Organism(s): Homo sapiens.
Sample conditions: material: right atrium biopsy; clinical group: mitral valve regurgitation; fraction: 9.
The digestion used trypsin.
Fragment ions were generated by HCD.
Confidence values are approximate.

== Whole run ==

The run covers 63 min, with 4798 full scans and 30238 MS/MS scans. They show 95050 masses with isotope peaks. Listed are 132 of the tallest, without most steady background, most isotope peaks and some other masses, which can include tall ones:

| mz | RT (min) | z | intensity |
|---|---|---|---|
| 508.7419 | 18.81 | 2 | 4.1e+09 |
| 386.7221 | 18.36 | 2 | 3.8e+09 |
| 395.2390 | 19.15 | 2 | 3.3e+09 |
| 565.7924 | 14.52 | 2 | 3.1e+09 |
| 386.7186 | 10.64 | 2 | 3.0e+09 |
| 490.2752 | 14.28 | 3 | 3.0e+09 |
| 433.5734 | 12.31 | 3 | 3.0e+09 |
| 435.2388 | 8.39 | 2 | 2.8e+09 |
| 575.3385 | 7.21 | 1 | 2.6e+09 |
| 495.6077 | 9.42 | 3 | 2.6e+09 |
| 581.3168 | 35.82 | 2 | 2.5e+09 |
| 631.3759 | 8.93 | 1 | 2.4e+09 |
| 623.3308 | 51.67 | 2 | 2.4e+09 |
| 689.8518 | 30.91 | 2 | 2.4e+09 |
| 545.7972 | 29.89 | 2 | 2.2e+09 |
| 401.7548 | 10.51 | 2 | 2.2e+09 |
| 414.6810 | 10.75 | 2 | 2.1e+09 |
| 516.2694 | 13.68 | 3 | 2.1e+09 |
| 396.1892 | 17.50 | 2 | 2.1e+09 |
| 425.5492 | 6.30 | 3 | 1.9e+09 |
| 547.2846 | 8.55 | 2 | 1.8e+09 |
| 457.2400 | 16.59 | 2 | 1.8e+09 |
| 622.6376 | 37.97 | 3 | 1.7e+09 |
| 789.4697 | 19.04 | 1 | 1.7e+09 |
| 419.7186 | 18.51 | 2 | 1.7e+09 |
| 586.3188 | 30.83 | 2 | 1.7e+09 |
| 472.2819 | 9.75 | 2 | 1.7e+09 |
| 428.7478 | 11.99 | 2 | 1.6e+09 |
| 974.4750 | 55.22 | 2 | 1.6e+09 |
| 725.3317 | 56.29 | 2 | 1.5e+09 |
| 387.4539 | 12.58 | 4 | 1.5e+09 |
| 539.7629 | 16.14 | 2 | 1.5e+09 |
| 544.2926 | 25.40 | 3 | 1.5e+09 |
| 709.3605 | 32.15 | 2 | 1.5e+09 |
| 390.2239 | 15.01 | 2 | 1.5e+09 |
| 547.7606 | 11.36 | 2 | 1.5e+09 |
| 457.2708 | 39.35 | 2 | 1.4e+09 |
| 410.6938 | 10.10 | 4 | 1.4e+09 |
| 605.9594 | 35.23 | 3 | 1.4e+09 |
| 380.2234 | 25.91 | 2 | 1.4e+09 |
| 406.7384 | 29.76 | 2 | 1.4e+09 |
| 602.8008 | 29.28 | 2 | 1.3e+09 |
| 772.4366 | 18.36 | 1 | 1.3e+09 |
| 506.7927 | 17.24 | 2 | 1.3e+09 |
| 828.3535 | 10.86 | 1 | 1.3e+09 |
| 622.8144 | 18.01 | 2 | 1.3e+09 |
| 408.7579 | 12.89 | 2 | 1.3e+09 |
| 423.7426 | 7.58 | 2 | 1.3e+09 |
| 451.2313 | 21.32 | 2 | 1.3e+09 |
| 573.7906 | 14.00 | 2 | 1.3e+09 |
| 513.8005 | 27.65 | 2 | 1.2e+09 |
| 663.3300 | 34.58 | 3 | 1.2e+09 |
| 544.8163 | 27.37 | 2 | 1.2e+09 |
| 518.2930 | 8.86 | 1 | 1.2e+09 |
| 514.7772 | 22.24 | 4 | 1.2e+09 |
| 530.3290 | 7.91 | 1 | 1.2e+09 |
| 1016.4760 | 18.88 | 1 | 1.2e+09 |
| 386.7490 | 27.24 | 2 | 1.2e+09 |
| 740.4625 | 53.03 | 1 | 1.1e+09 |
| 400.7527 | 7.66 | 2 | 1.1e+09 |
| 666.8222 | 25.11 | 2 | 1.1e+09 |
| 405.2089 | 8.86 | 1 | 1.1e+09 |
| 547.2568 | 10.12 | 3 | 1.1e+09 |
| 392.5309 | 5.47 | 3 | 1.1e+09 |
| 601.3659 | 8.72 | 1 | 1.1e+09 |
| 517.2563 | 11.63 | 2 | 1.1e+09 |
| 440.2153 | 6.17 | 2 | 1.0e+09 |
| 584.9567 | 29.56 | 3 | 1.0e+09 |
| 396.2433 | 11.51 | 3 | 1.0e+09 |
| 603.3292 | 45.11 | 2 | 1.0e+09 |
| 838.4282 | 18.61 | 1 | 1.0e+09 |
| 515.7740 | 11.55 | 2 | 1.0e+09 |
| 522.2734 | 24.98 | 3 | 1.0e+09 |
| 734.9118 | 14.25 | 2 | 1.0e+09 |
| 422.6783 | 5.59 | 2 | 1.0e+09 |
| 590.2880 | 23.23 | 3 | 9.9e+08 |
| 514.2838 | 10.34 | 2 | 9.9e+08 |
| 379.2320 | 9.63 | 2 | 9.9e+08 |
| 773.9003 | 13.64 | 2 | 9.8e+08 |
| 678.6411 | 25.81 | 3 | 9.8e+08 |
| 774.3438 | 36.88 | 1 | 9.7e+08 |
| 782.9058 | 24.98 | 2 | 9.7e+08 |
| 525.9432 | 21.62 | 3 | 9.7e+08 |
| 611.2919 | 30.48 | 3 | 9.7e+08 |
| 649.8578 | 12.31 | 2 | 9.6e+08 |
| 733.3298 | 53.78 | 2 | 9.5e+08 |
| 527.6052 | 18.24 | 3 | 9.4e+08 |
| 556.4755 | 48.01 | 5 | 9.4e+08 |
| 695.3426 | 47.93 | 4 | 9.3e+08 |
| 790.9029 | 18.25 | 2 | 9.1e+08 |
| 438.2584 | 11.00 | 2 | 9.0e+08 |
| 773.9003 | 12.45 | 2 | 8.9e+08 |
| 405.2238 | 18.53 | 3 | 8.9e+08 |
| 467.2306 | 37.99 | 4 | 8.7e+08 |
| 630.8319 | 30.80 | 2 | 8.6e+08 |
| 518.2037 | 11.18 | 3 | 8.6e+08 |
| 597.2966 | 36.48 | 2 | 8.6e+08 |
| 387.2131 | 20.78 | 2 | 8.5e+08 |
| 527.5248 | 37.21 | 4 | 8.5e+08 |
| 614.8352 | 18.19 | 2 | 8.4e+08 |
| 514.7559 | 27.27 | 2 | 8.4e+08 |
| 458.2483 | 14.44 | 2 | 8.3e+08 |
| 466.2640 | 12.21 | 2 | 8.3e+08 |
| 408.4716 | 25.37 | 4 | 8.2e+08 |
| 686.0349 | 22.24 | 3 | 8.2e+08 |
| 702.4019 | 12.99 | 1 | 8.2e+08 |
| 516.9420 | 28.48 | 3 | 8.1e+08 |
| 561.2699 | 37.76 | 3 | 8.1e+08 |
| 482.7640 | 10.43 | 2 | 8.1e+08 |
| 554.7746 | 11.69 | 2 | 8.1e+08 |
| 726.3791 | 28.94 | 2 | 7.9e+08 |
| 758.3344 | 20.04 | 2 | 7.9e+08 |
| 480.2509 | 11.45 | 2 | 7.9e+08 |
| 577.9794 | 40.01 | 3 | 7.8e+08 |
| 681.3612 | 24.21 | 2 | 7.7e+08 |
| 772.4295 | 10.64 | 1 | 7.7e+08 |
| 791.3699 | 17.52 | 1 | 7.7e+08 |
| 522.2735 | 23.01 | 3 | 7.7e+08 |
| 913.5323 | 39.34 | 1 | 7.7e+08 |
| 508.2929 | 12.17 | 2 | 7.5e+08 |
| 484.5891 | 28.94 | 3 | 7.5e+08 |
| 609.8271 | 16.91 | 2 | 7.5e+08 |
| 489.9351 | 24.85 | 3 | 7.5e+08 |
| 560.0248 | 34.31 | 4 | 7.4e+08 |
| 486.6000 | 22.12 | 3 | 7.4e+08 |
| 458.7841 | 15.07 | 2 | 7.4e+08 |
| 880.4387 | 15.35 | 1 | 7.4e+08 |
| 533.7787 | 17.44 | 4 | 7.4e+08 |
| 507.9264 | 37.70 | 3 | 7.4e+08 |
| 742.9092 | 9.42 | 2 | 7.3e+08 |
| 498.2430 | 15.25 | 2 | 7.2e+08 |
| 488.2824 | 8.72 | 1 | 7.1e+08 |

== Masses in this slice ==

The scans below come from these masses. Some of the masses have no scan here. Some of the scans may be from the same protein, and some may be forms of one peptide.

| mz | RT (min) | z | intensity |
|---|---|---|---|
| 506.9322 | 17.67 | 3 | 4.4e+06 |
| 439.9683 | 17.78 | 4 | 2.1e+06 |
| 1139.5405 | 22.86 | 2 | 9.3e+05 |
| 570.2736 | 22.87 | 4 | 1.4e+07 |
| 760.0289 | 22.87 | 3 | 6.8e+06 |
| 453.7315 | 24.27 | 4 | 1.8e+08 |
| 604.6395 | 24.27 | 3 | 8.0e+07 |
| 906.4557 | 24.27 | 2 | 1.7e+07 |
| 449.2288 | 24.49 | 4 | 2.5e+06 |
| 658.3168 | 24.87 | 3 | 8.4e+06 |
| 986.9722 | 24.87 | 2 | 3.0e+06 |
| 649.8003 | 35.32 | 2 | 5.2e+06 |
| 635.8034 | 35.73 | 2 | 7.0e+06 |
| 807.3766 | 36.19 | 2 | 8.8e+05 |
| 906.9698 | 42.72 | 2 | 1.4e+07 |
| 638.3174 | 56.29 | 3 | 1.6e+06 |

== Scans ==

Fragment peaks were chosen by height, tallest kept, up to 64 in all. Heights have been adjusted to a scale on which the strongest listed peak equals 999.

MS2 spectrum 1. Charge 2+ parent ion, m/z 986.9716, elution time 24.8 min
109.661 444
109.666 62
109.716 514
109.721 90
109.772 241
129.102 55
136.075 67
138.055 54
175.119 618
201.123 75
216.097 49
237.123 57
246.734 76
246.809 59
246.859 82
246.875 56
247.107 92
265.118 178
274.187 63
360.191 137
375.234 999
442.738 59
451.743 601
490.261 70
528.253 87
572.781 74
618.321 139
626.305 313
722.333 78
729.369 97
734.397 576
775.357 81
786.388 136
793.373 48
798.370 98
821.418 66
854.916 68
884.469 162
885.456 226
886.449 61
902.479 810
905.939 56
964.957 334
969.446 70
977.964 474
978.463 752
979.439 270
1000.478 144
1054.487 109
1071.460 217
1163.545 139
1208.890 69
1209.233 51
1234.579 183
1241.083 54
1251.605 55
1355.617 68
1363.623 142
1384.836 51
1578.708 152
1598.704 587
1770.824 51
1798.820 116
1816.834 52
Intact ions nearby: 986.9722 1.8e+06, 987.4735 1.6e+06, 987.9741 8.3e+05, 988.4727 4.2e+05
Peak assignments: 175.119: y1+, 274.187: y2+, 375.234: y3+, 490.261: y4+, 618.321: y5+, 902.479: y7+, 1251.605: y10+, 626.305: y10++, 798.370: y13++, 854.916: y14++, 265.118: b2+, 722.333: b6+, 793.373: b7+, 1071.460: b9+, 1355.617: b11+, 1598.704: b13+, 1798.820: b15+, 884.469: y7-H2O+, 885.456: y7-NH3+, 1000.478: y8-NH3+, 1163.545: y9-NH3+, 1234.579: y10-NH3+, 1363.623: y11-NH3+, 1578.708: y13-NH3+, 247.107: b2-H2O+, 360.191: b3-H2O+, 775.357: b7-H2O+, 237.123: a2+, 1770.824: a15+, 977.964: p-H2O++, 978.463: p-NH3++, 201.123: int IS, 216.097: int SQ, 528.253: int DQRQ, 136.075: imm. Y
Peptide: YTISQEAYDQRQDTVR
Reliability: 0.99
Protein: Tubulin-folding cofactor B (TBCB, Q99426)

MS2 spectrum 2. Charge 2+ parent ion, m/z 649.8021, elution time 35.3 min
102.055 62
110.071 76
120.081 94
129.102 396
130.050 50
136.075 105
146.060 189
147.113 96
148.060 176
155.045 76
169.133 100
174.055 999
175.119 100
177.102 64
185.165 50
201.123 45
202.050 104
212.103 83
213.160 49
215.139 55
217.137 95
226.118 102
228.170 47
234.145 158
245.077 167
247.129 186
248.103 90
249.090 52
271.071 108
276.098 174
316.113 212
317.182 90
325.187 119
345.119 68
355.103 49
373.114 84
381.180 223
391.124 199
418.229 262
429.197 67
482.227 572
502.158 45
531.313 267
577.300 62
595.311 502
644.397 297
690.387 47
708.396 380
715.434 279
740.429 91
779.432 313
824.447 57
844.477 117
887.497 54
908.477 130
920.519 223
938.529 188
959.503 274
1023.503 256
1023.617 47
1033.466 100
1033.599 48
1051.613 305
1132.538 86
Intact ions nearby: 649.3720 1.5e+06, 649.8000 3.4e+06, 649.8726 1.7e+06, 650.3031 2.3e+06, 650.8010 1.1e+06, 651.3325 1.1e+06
Peak assignments: 147.113: y1+, 234.145: y2+, 381.180: y3+, 482.227: y4+, 595.311: y5+, 708.396: y6+, 779.432: y7+, 908.477: y8+, 1023.503: y9+, 276.098: b2+, 391.124: b3+, 129.102: y1-H2O+, 317.182: y3-CH4SO+, 418.229: y4-CH4SO+, 531.313: y5-CH4SO+, 577.300: y5-H2O+, 644.397: y6-CH4SO+, 690.387: y6-H2O+, 715.434: y7-CH4SO+, 844.477: y8-CH4SO+, 959.503: y9-CH4SO+, 373.114: b3-H2O+, 502.158: b4-H2O+, 248.103: a2+, 316.113: int DEA, 429.197: int DEAL, 102.055: imm. E
Peptide: GW(+31.99)DEALLTM(+15.99)SK
Reliability: 0.90
Protein: Peptidyl-prolyl cis-trans isomerase FKBP3 (FKBP3, Q00688)

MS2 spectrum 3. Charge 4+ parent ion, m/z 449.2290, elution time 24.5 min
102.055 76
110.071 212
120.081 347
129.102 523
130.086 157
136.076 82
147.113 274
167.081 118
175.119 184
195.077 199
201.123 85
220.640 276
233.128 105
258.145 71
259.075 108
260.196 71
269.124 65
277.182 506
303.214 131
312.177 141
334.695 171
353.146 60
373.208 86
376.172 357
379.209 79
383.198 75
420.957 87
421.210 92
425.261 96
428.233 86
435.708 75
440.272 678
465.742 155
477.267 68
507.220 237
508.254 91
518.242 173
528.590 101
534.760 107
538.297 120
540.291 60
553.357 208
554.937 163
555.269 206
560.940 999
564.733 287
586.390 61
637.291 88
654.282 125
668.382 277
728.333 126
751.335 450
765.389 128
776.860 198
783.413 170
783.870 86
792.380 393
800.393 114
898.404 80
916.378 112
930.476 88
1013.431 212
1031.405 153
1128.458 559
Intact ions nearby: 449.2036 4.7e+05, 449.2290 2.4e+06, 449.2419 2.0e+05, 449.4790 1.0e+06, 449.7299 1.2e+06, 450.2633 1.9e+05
Peak assignments: 147.113: y1+, 303.214: y2+, 440.272: y3+, 220.640: y3++, 553.357: y4+, 277.182: y4++, 668.382: y5+, 334.695: y5++, 783.413: y6+, 930.476: y7+, 465.742: y7++, 792.380: y13++, 528.590: y13+++, 560.940: y14+++, 420.957: y14++++, 129.102: y1-H2O+, 130.086: y1-NH3+, 555.269: y9-NH3++, 783.870: y13-NH3++, 102.055: imm. E, 110.071: imm. H, 120.081: imm. F, 421.210: y14++++ 13C
Peptide: IPDGERVD(-18.01)FDDIHRK
Reliability: 0.45
Other candidates: IPD(-18.01)GERVDFDDIHRK (confidence 0.40)
Protein: Troponin T, cardiac muscle (TNNT2, P45379)

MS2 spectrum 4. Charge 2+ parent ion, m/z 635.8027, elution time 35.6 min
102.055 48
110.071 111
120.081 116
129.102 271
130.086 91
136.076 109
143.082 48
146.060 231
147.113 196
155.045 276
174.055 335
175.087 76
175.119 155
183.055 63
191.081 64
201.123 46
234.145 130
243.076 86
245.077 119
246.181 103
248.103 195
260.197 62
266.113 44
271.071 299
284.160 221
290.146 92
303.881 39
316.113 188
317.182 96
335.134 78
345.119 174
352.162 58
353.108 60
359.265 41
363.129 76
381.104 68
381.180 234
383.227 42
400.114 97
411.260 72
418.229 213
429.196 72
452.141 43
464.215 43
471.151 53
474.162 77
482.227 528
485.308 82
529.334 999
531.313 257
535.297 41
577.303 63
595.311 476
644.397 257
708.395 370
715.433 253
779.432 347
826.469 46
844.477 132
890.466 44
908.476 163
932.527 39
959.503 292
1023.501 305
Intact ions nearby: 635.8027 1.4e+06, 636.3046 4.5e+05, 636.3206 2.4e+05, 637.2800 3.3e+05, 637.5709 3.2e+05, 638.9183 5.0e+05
Against scan 2, this peptide measures about 28.00 Da lighter. Shared peaks include scan 2's y2+, y3+, y4+, y5+, y6+, y7+, y8+ and y9+. Moved by the same mass: scan 2's b2+ to 248.103, b3+ to 363.129.
Peak assignments: 147.113: y1+, 234.145: y2+, 381.180: y3+, 482.227: y4+, 595.311: y5+, 708.395: y6+, 779.432: y7+, 908.476: y8+, 1023.501: y9+, 248.103: b2+, 363.129: b3+, 129.102: y1-H2O+, 130.086: y1-NH3+, 317.182: y3-CH4SO+, 418.229: y4-CH4SO+, 464.215: y4-H2O+, 531.313: y5-CH4SO+, 577.303: y5-H2O+, 644.397: y6-CH4SO+, 715.433: y7-CH4SO+, 844.477: y8-CH4SO+, 890.466: y8-H2O+, 959.503: y9-CH4SO+, 345.119: b3-H2O+, 474.162: b4-H2O+, 335.134: a3+, 316.113: int DEA, 429.196: int DEAL, 102.055: imm. E
Peptide: GW(+3.99)DEALLTM(+15.99)SK
Reliability: 0.90
Protein: Peptidyl-prolyl cis-trans isomerase FKBP3 (FKBP3, Q00688)

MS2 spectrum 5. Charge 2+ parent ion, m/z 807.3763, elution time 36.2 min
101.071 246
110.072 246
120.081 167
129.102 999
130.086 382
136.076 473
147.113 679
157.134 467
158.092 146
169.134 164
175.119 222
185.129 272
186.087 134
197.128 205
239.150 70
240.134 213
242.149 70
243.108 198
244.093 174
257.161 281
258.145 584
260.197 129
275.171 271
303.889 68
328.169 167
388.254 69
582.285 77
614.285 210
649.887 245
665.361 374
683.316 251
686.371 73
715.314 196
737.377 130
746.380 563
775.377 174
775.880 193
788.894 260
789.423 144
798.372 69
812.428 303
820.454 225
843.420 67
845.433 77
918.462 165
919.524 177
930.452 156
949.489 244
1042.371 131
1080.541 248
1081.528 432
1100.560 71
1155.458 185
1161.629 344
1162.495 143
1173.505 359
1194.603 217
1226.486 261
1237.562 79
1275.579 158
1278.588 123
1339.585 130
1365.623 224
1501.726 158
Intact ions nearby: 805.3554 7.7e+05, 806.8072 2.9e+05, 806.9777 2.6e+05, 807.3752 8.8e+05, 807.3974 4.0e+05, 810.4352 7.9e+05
Peak assignments: 147.113: y1+, 275.171: y2+, 388.254: y3+, 665.361: y6+, 812.428: y7+, 949.489: y8+, 614.285: y10++, 715.314: y12++, 185.129: b2+, 1226.486: b11+, 1339.585: b12+, 129.102: y1-H2O+, 130.086: y1-NH3+, 257.161: y2-H2O+, 258.145: y2-NH3+, 582.285: y10-CH4SO++, 1278.588: y11-CH4SO+, 1365.623: y12-CH4SO+, 683.316: y12-CH4SO++, 1162.495: b11-CH4SO+, 1275.579: b12-CH4SO+, 157.134: a2+, 775.377: p-CH4SO++, 798.372: p-H2O++, 101.071: imm. Q, 110.072: imm. H, 120.081: imm. F, 136.076: imm. Y, 775.880: p-CH4SO++ 13C
Peptide: ALSN(+0.98)M(+15.99)MHFGGYIQK
Reliability: 0.90
Other candidates: ALSN(+0.98)MM(+15.99)HFGGYIQK (confidence 0.05)
Protein: Troponin T, cardiac muscle (TNNT2, P45379)

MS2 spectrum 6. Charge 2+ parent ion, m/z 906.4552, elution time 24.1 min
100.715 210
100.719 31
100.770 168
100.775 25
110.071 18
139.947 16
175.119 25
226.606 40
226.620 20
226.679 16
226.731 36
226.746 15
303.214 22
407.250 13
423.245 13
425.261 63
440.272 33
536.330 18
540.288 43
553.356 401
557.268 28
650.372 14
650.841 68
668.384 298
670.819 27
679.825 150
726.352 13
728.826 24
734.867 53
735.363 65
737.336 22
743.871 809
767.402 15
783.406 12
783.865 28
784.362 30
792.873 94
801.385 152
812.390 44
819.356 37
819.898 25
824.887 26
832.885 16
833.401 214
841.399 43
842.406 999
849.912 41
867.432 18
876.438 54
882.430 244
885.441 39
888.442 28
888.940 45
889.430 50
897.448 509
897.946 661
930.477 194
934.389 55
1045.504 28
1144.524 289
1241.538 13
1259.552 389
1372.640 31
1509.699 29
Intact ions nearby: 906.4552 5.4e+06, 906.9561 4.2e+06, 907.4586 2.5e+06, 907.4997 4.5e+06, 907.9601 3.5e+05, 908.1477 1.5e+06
Peak assignments: 303.214: y2+, 440.272: y3+, 553.356: y4+, 668.384: y5+, 783.406: y6+, 930.477: y7+, 1045.504: y8+, 650.841: y10++, 743.871: y12++, 801.385: y13++, 849.912: y14++, 767.402: b7+, 882.430: b8+, 1144.524: b10+, 1259.552: b11+, 1372.640: b12+, 1509.699: b13+, 833.401: b14++, 423.245: y3-NH3+, 536.330: y4-NH3+, 650.372: y5-H2O+, 734.867: y12-H2O++, 735.363: y12-NH3++, 792.873: y13-NH3++, 841.399: y14-NH3++, 1241.538: b11-H2O+, 824.887: b14-NH3++, 897.448: p-H2O++, 897.946: p-NH3++, 407.250: int IHR, 110.071: imm. H
Peptide: IPDGERVDFDDIHRK
Reliability: 0.99
Protein: Troponin T, cardiac muscle (TNNT2, P45379)

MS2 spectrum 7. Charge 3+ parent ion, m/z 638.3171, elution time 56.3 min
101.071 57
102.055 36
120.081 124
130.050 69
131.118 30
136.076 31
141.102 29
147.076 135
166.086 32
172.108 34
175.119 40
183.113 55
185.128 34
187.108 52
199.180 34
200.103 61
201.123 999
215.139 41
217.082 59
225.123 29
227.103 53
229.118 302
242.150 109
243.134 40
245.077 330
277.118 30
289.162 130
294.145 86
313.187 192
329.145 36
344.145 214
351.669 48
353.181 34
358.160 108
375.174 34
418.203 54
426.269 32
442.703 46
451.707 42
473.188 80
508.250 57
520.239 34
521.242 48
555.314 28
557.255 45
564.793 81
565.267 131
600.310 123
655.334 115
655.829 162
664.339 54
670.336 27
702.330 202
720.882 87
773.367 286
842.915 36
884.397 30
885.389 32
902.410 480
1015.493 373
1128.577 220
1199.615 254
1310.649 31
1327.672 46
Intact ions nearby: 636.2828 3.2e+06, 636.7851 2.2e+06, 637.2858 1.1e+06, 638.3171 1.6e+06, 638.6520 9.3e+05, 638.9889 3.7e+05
Peak assignments: 175.119: y1+, 289.162: y2+, 418.203: y3+, 565.267: y4+, 702.330: y5+, 351.669: y5++, 773.367: y6+, 902.410: y7+, 451.707: y7++, 1015.493: y8+, 508.250: y8++, 1128.577: y9+, 564.793: y9++, 1199.615: y10+, 600.310: y10++, 1327.672: y11+, 664.339: y11++, 720.882: y12++, 842.915: y14++, 229.118: b2+, 344.145: b3+, 473.188: b4+, 884.397: y7-H2O+, 885.389: y7-NH3+, 442.703: y7-H2O++, 1310.649: y11-NH3+, 655.334: y11-H2O++, 655.829: y11-NH3++, 201.123: a2+, 172.108: int QA-CO, 185.128: int AL, 200.103: int QA, 215.139: int EL-CO, 217.082: int N(+0.98)E-CO, 225.123: int EL-H2O, 242.150: int LQ, 243.134: int EL, 245.077: int N(+0.98)E, 277.118: int FE, 313.187: int LQA, 358.160: int LN(+0.98)E, 426.269: int LQAL, 101.071: imm. Q, 102.055: imm. E, 120.081: imm. F
Peptide: DLN(+0.98)ELQALIEAHFENR
Reliability: 0.99
Protein: Troponin T, cardiac muscle (TNNT2, P45379)

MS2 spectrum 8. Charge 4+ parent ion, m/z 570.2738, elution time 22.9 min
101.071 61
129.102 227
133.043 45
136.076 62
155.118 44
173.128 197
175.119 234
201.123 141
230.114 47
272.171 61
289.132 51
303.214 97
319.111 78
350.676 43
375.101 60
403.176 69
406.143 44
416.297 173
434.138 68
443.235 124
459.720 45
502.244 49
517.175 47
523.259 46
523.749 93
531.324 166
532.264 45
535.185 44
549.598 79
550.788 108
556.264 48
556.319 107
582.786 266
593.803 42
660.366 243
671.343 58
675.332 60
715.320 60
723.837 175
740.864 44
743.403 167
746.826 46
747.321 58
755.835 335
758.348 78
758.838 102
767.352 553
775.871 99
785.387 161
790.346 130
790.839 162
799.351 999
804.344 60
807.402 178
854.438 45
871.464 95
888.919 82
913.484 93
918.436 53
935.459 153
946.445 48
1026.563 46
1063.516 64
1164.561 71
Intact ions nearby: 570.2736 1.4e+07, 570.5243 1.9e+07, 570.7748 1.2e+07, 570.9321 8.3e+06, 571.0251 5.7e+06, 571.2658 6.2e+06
Peak assignments: 175.119: y1+, 272.171: y2+, 443.235: y4+, 556.319: y5+, 671.343: y6+, 785.387: y7+, 913.484: y8+, 1026.563: y9+, 593.803: y10++, 675.332: y11++, 775.871: y13++, 888.919: y15++, 502.244: b4+, 723.837: y12-NH3++, 767.352: y13-NH3++, 403.176: int C(+57.02)KN, 133.043: imm. C(cam), 136.076: imm. Y
Peptide: VC(+57.02)KNPESNYC(+57.02)LKNDLGNPR
Reliability: 0.99
Protein: All-trans-retinol dehydrogenase [NAD(+)] ADH1B (ADH1B, P00325)

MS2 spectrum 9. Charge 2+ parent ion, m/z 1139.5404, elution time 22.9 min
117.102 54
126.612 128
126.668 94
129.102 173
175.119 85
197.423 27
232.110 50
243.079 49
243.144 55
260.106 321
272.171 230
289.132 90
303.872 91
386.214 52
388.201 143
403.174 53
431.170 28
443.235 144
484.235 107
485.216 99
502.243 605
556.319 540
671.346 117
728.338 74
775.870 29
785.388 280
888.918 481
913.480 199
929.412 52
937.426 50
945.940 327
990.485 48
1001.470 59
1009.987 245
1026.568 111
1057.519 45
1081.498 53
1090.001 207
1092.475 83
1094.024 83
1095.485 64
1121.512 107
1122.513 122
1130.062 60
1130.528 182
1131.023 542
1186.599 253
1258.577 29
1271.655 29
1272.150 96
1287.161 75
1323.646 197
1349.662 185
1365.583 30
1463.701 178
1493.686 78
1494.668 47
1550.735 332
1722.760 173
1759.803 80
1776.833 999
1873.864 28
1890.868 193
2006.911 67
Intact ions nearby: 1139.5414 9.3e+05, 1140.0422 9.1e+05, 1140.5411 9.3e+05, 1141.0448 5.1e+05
The same neutral mass as scan 8, at another charge and at about the same time. Recurring here: that scan's y4+, y5+, y6+, y7+, y8+, y9+, y13++ and y15++.
Peak assignments: 175.119: y1+, 272.171: y2+, 386.214: y3+, 443.235: y4+, 556.319: y5+, 671.346: y6+, 785.388: y7+, 913.480: y8+, 1026.568: y9+, 1186.599: y10+, 1349.662: y11+, 1463.701: y12+, 1550.735: y13+, 775.870: y13++, 1776.833: y15+, 888.918: y15++, 1890.868: y16+, 945.940: y16++, 1009.987: y17++, 1090.001: y18++, 260.106: b2+, 388.201: b3+, 502.243: b4+, 728.338: b6+, 929.412: b8+, 1092.475: b9+, 1365.583: b11+, 1493.686: b12+, 1722.760: b14+, 2006.911: b17+, 1759.803: y15-NH3+, 937.426: y16-NH3++, 1001.470: y17-NH3++, 1081.498: y18-NH3++, 484.235: b4-H2O+, 485.216: b4-NH3+, 232.110: a2+, 1130.528: p-H2O++, 1131.023: p-NH3++, 243.144: int KN, 289.132: int C(+57.02)K, 403.174: int C(+57.02)KN
Peptide: VC(+57.02)KNPESNYC(+57.02)LKNDLGNPR
Reliability: 0.99
Protein: All-trans-retinol dehydrogenase [NAD(+)] ADH1B (ADH1B, P00325)

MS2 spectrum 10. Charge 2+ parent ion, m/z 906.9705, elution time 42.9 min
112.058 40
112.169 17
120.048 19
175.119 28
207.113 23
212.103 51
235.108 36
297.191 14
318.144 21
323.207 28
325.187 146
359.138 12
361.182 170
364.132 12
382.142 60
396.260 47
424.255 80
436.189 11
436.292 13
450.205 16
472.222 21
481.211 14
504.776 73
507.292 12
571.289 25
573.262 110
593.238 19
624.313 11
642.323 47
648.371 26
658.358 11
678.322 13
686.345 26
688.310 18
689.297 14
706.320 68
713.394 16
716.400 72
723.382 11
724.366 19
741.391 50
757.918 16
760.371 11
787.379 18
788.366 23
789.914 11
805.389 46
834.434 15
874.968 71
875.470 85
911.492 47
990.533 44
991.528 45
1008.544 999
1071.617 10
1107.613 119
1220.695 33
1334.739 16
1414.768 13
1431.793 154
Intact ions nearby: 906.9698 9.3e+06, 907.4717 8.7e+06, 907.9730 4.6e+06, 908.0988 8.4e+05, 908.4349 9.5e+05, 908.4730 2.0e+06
Peak assignments: 175.119: y1+, 361.182: y3+, 573.262: y5+, 686.345: y6+, 911.492: y8+, 1008.544: y9+, 504.776: y9++, 1107.613: y10+, 1220.695: y11+, 1334.739: y12+, 1431.793: y13+, 716.400: y13++, 789.914: y14++, 235.108: b2+, 382.142: b3+, 593.238: b5+, 706.320: b6+, 805.389: b7+, 990.533: y9-H2O+, 991.528: y9-NH3+, 1414.768: y13-NH3+, 757.918: y14-CH4SO++, 318.144: b3-CH4SO+, 364.132: b3-H2O+, 642.323: b6-CH4SO+, 688.310: b6-H2O+, 689.297: b6-NH3+, 741.391: b7-CH4SO+, 787.379: b7-H2O+, 788.366: b7-NH3+, 207.113: a2+, 678.322: a6+, 874.968: p-CH4SO++, 212.103: int PN, 323.207: int PPK, 325.187: int PNL, 359.138: int M(+15.99)PN, 424.255: int PNLV, 436.292: int PPKI, 472.222: int M(+15.99)PNL, 648.371: int PPKIPD, 875.470: p-CH4SO++ 13C
Peptide: SFM(+15.99)PNLVPPKIPDGER
Reliability: 0.99
Protein: Troponin T, cardiac muscle (TNNT2, P45379)

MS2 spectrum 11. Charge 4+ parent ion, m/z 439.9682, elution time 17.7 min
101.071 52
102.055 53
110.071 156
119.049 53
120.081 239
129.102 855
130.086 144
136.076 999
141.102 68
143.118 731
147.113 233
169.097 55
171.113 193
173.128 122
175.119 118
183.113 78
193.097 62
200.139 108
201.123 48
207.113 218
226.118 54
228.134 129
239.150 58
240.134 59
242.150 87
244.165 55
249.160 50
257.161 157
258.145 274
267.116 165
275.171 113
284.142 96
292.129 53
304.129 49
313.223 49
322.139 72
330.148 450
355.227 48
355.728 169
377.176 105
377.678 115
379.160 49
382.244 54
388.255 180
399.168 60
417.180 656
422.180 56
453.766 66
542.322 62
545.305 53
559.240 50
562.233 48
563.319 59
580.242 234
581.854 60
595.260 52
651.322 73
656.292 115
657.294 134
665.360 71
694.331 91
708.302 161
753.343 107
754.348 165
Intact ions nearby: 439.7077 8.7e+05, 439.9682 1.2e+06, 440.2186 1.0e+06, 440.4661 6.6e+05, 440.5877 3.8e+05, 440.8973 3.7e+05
Against scan 5, this peptide measures about 143.11 Da heavier. The peaks in common include that scan's y1+, y2+, y3+ and y6+.
Peak assignments: 147.113: y1+, 275.171: y2+, 388.255: y3+, 665.360: y6+, 200.139: b2+, 313.223: b3+, 129.102: y1-H2O+, 130.086: y1-NH3+, 257.161: y2-H2O+, 258.145: y2-NH3+, 183.113: b2-NH3+, 382.244: b4-H2O+, 595.260: b11-NH3++, 101.071: imm. Q, 110.071: imm. H, 120.081: imm. F, 136.076: imm. Y
Peptide: KALSNM(+15.99)M(+15.99)HFGGYIQK
Reliability: 0.90
Protein: Troponin T, cardiac muscle (TNNT2, P45379)

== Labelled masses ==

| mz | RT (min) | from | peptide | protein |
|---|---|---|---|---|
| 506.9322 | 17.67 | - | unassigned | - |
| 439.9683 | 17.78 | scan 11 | KALSNM(+15.99)M(+15.99)HFGGYIQK | TNNT2 |
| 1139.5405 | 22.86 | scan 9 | VC(+57.02)KNPESNYC(+57.02)LKNDLGNPR | ADH1B |
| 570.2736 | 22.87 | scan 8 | VC(+57.02)KNPESNYC(+57.02)LKNDLGNPR | ADH1B |
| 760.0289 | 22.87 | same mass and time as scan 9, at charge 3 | VC(+57.02)KNPESNYC(+57.02)LKNDLGNPR | ADH1B |
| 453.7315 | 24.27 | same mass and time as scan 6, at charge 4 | IPDGERVDFDDIHRK | TNNT2 |
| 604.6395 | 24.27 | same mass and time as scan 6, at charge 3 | IPDGERVDFDDIHRK | TNNT2 |
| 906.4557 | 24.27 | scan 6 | IPDGERVDFDDIHRK | TNNT2 |
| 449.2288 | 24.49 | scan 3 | IPDGERVD(-18.01)FDDIHRK (site uncertain) | TNNT2 |
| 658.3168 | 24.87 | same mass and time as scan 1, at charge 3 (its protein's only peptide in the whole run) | YTISQEAYDQRQDTVR | TBCB (rests on one peptide) |
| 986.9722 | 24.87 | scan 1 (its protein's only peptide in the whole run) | YTISQEAYDQRQDTVR | TBCB (rests on one peptide) |
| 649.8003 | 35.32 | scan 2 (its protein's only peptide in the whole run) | GW(+31.99)DEALLTM(+15.99)SK | FKBP3 (rests on one peptide) |
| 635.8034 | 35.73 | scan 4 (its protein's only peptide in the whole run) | GW(+3.99)DEALLTM(+15.99)SK | FKBP3 (rests on one peptide) |
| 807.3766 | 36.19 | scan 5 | ALSN(+0.98)M(+15.99)MHFGGYIQK (site uncertain) | TNNT2 |
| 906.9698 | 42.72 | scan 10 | SFM(+15.99)PNLVPPKIPDGER | TNNT2 |
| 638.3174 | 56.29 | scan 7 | DLN(+0.98)ELQALIEAHFENR | TNNT2 |

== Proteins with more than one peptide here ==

- Scans 3, 5, 6, 7, 10 and 11: 5 peptides of Troponin T, cardiac muscle (TNNT2, P45379). These scans cover residues 79-103, 108-123 and 186-200 of its 298 residues.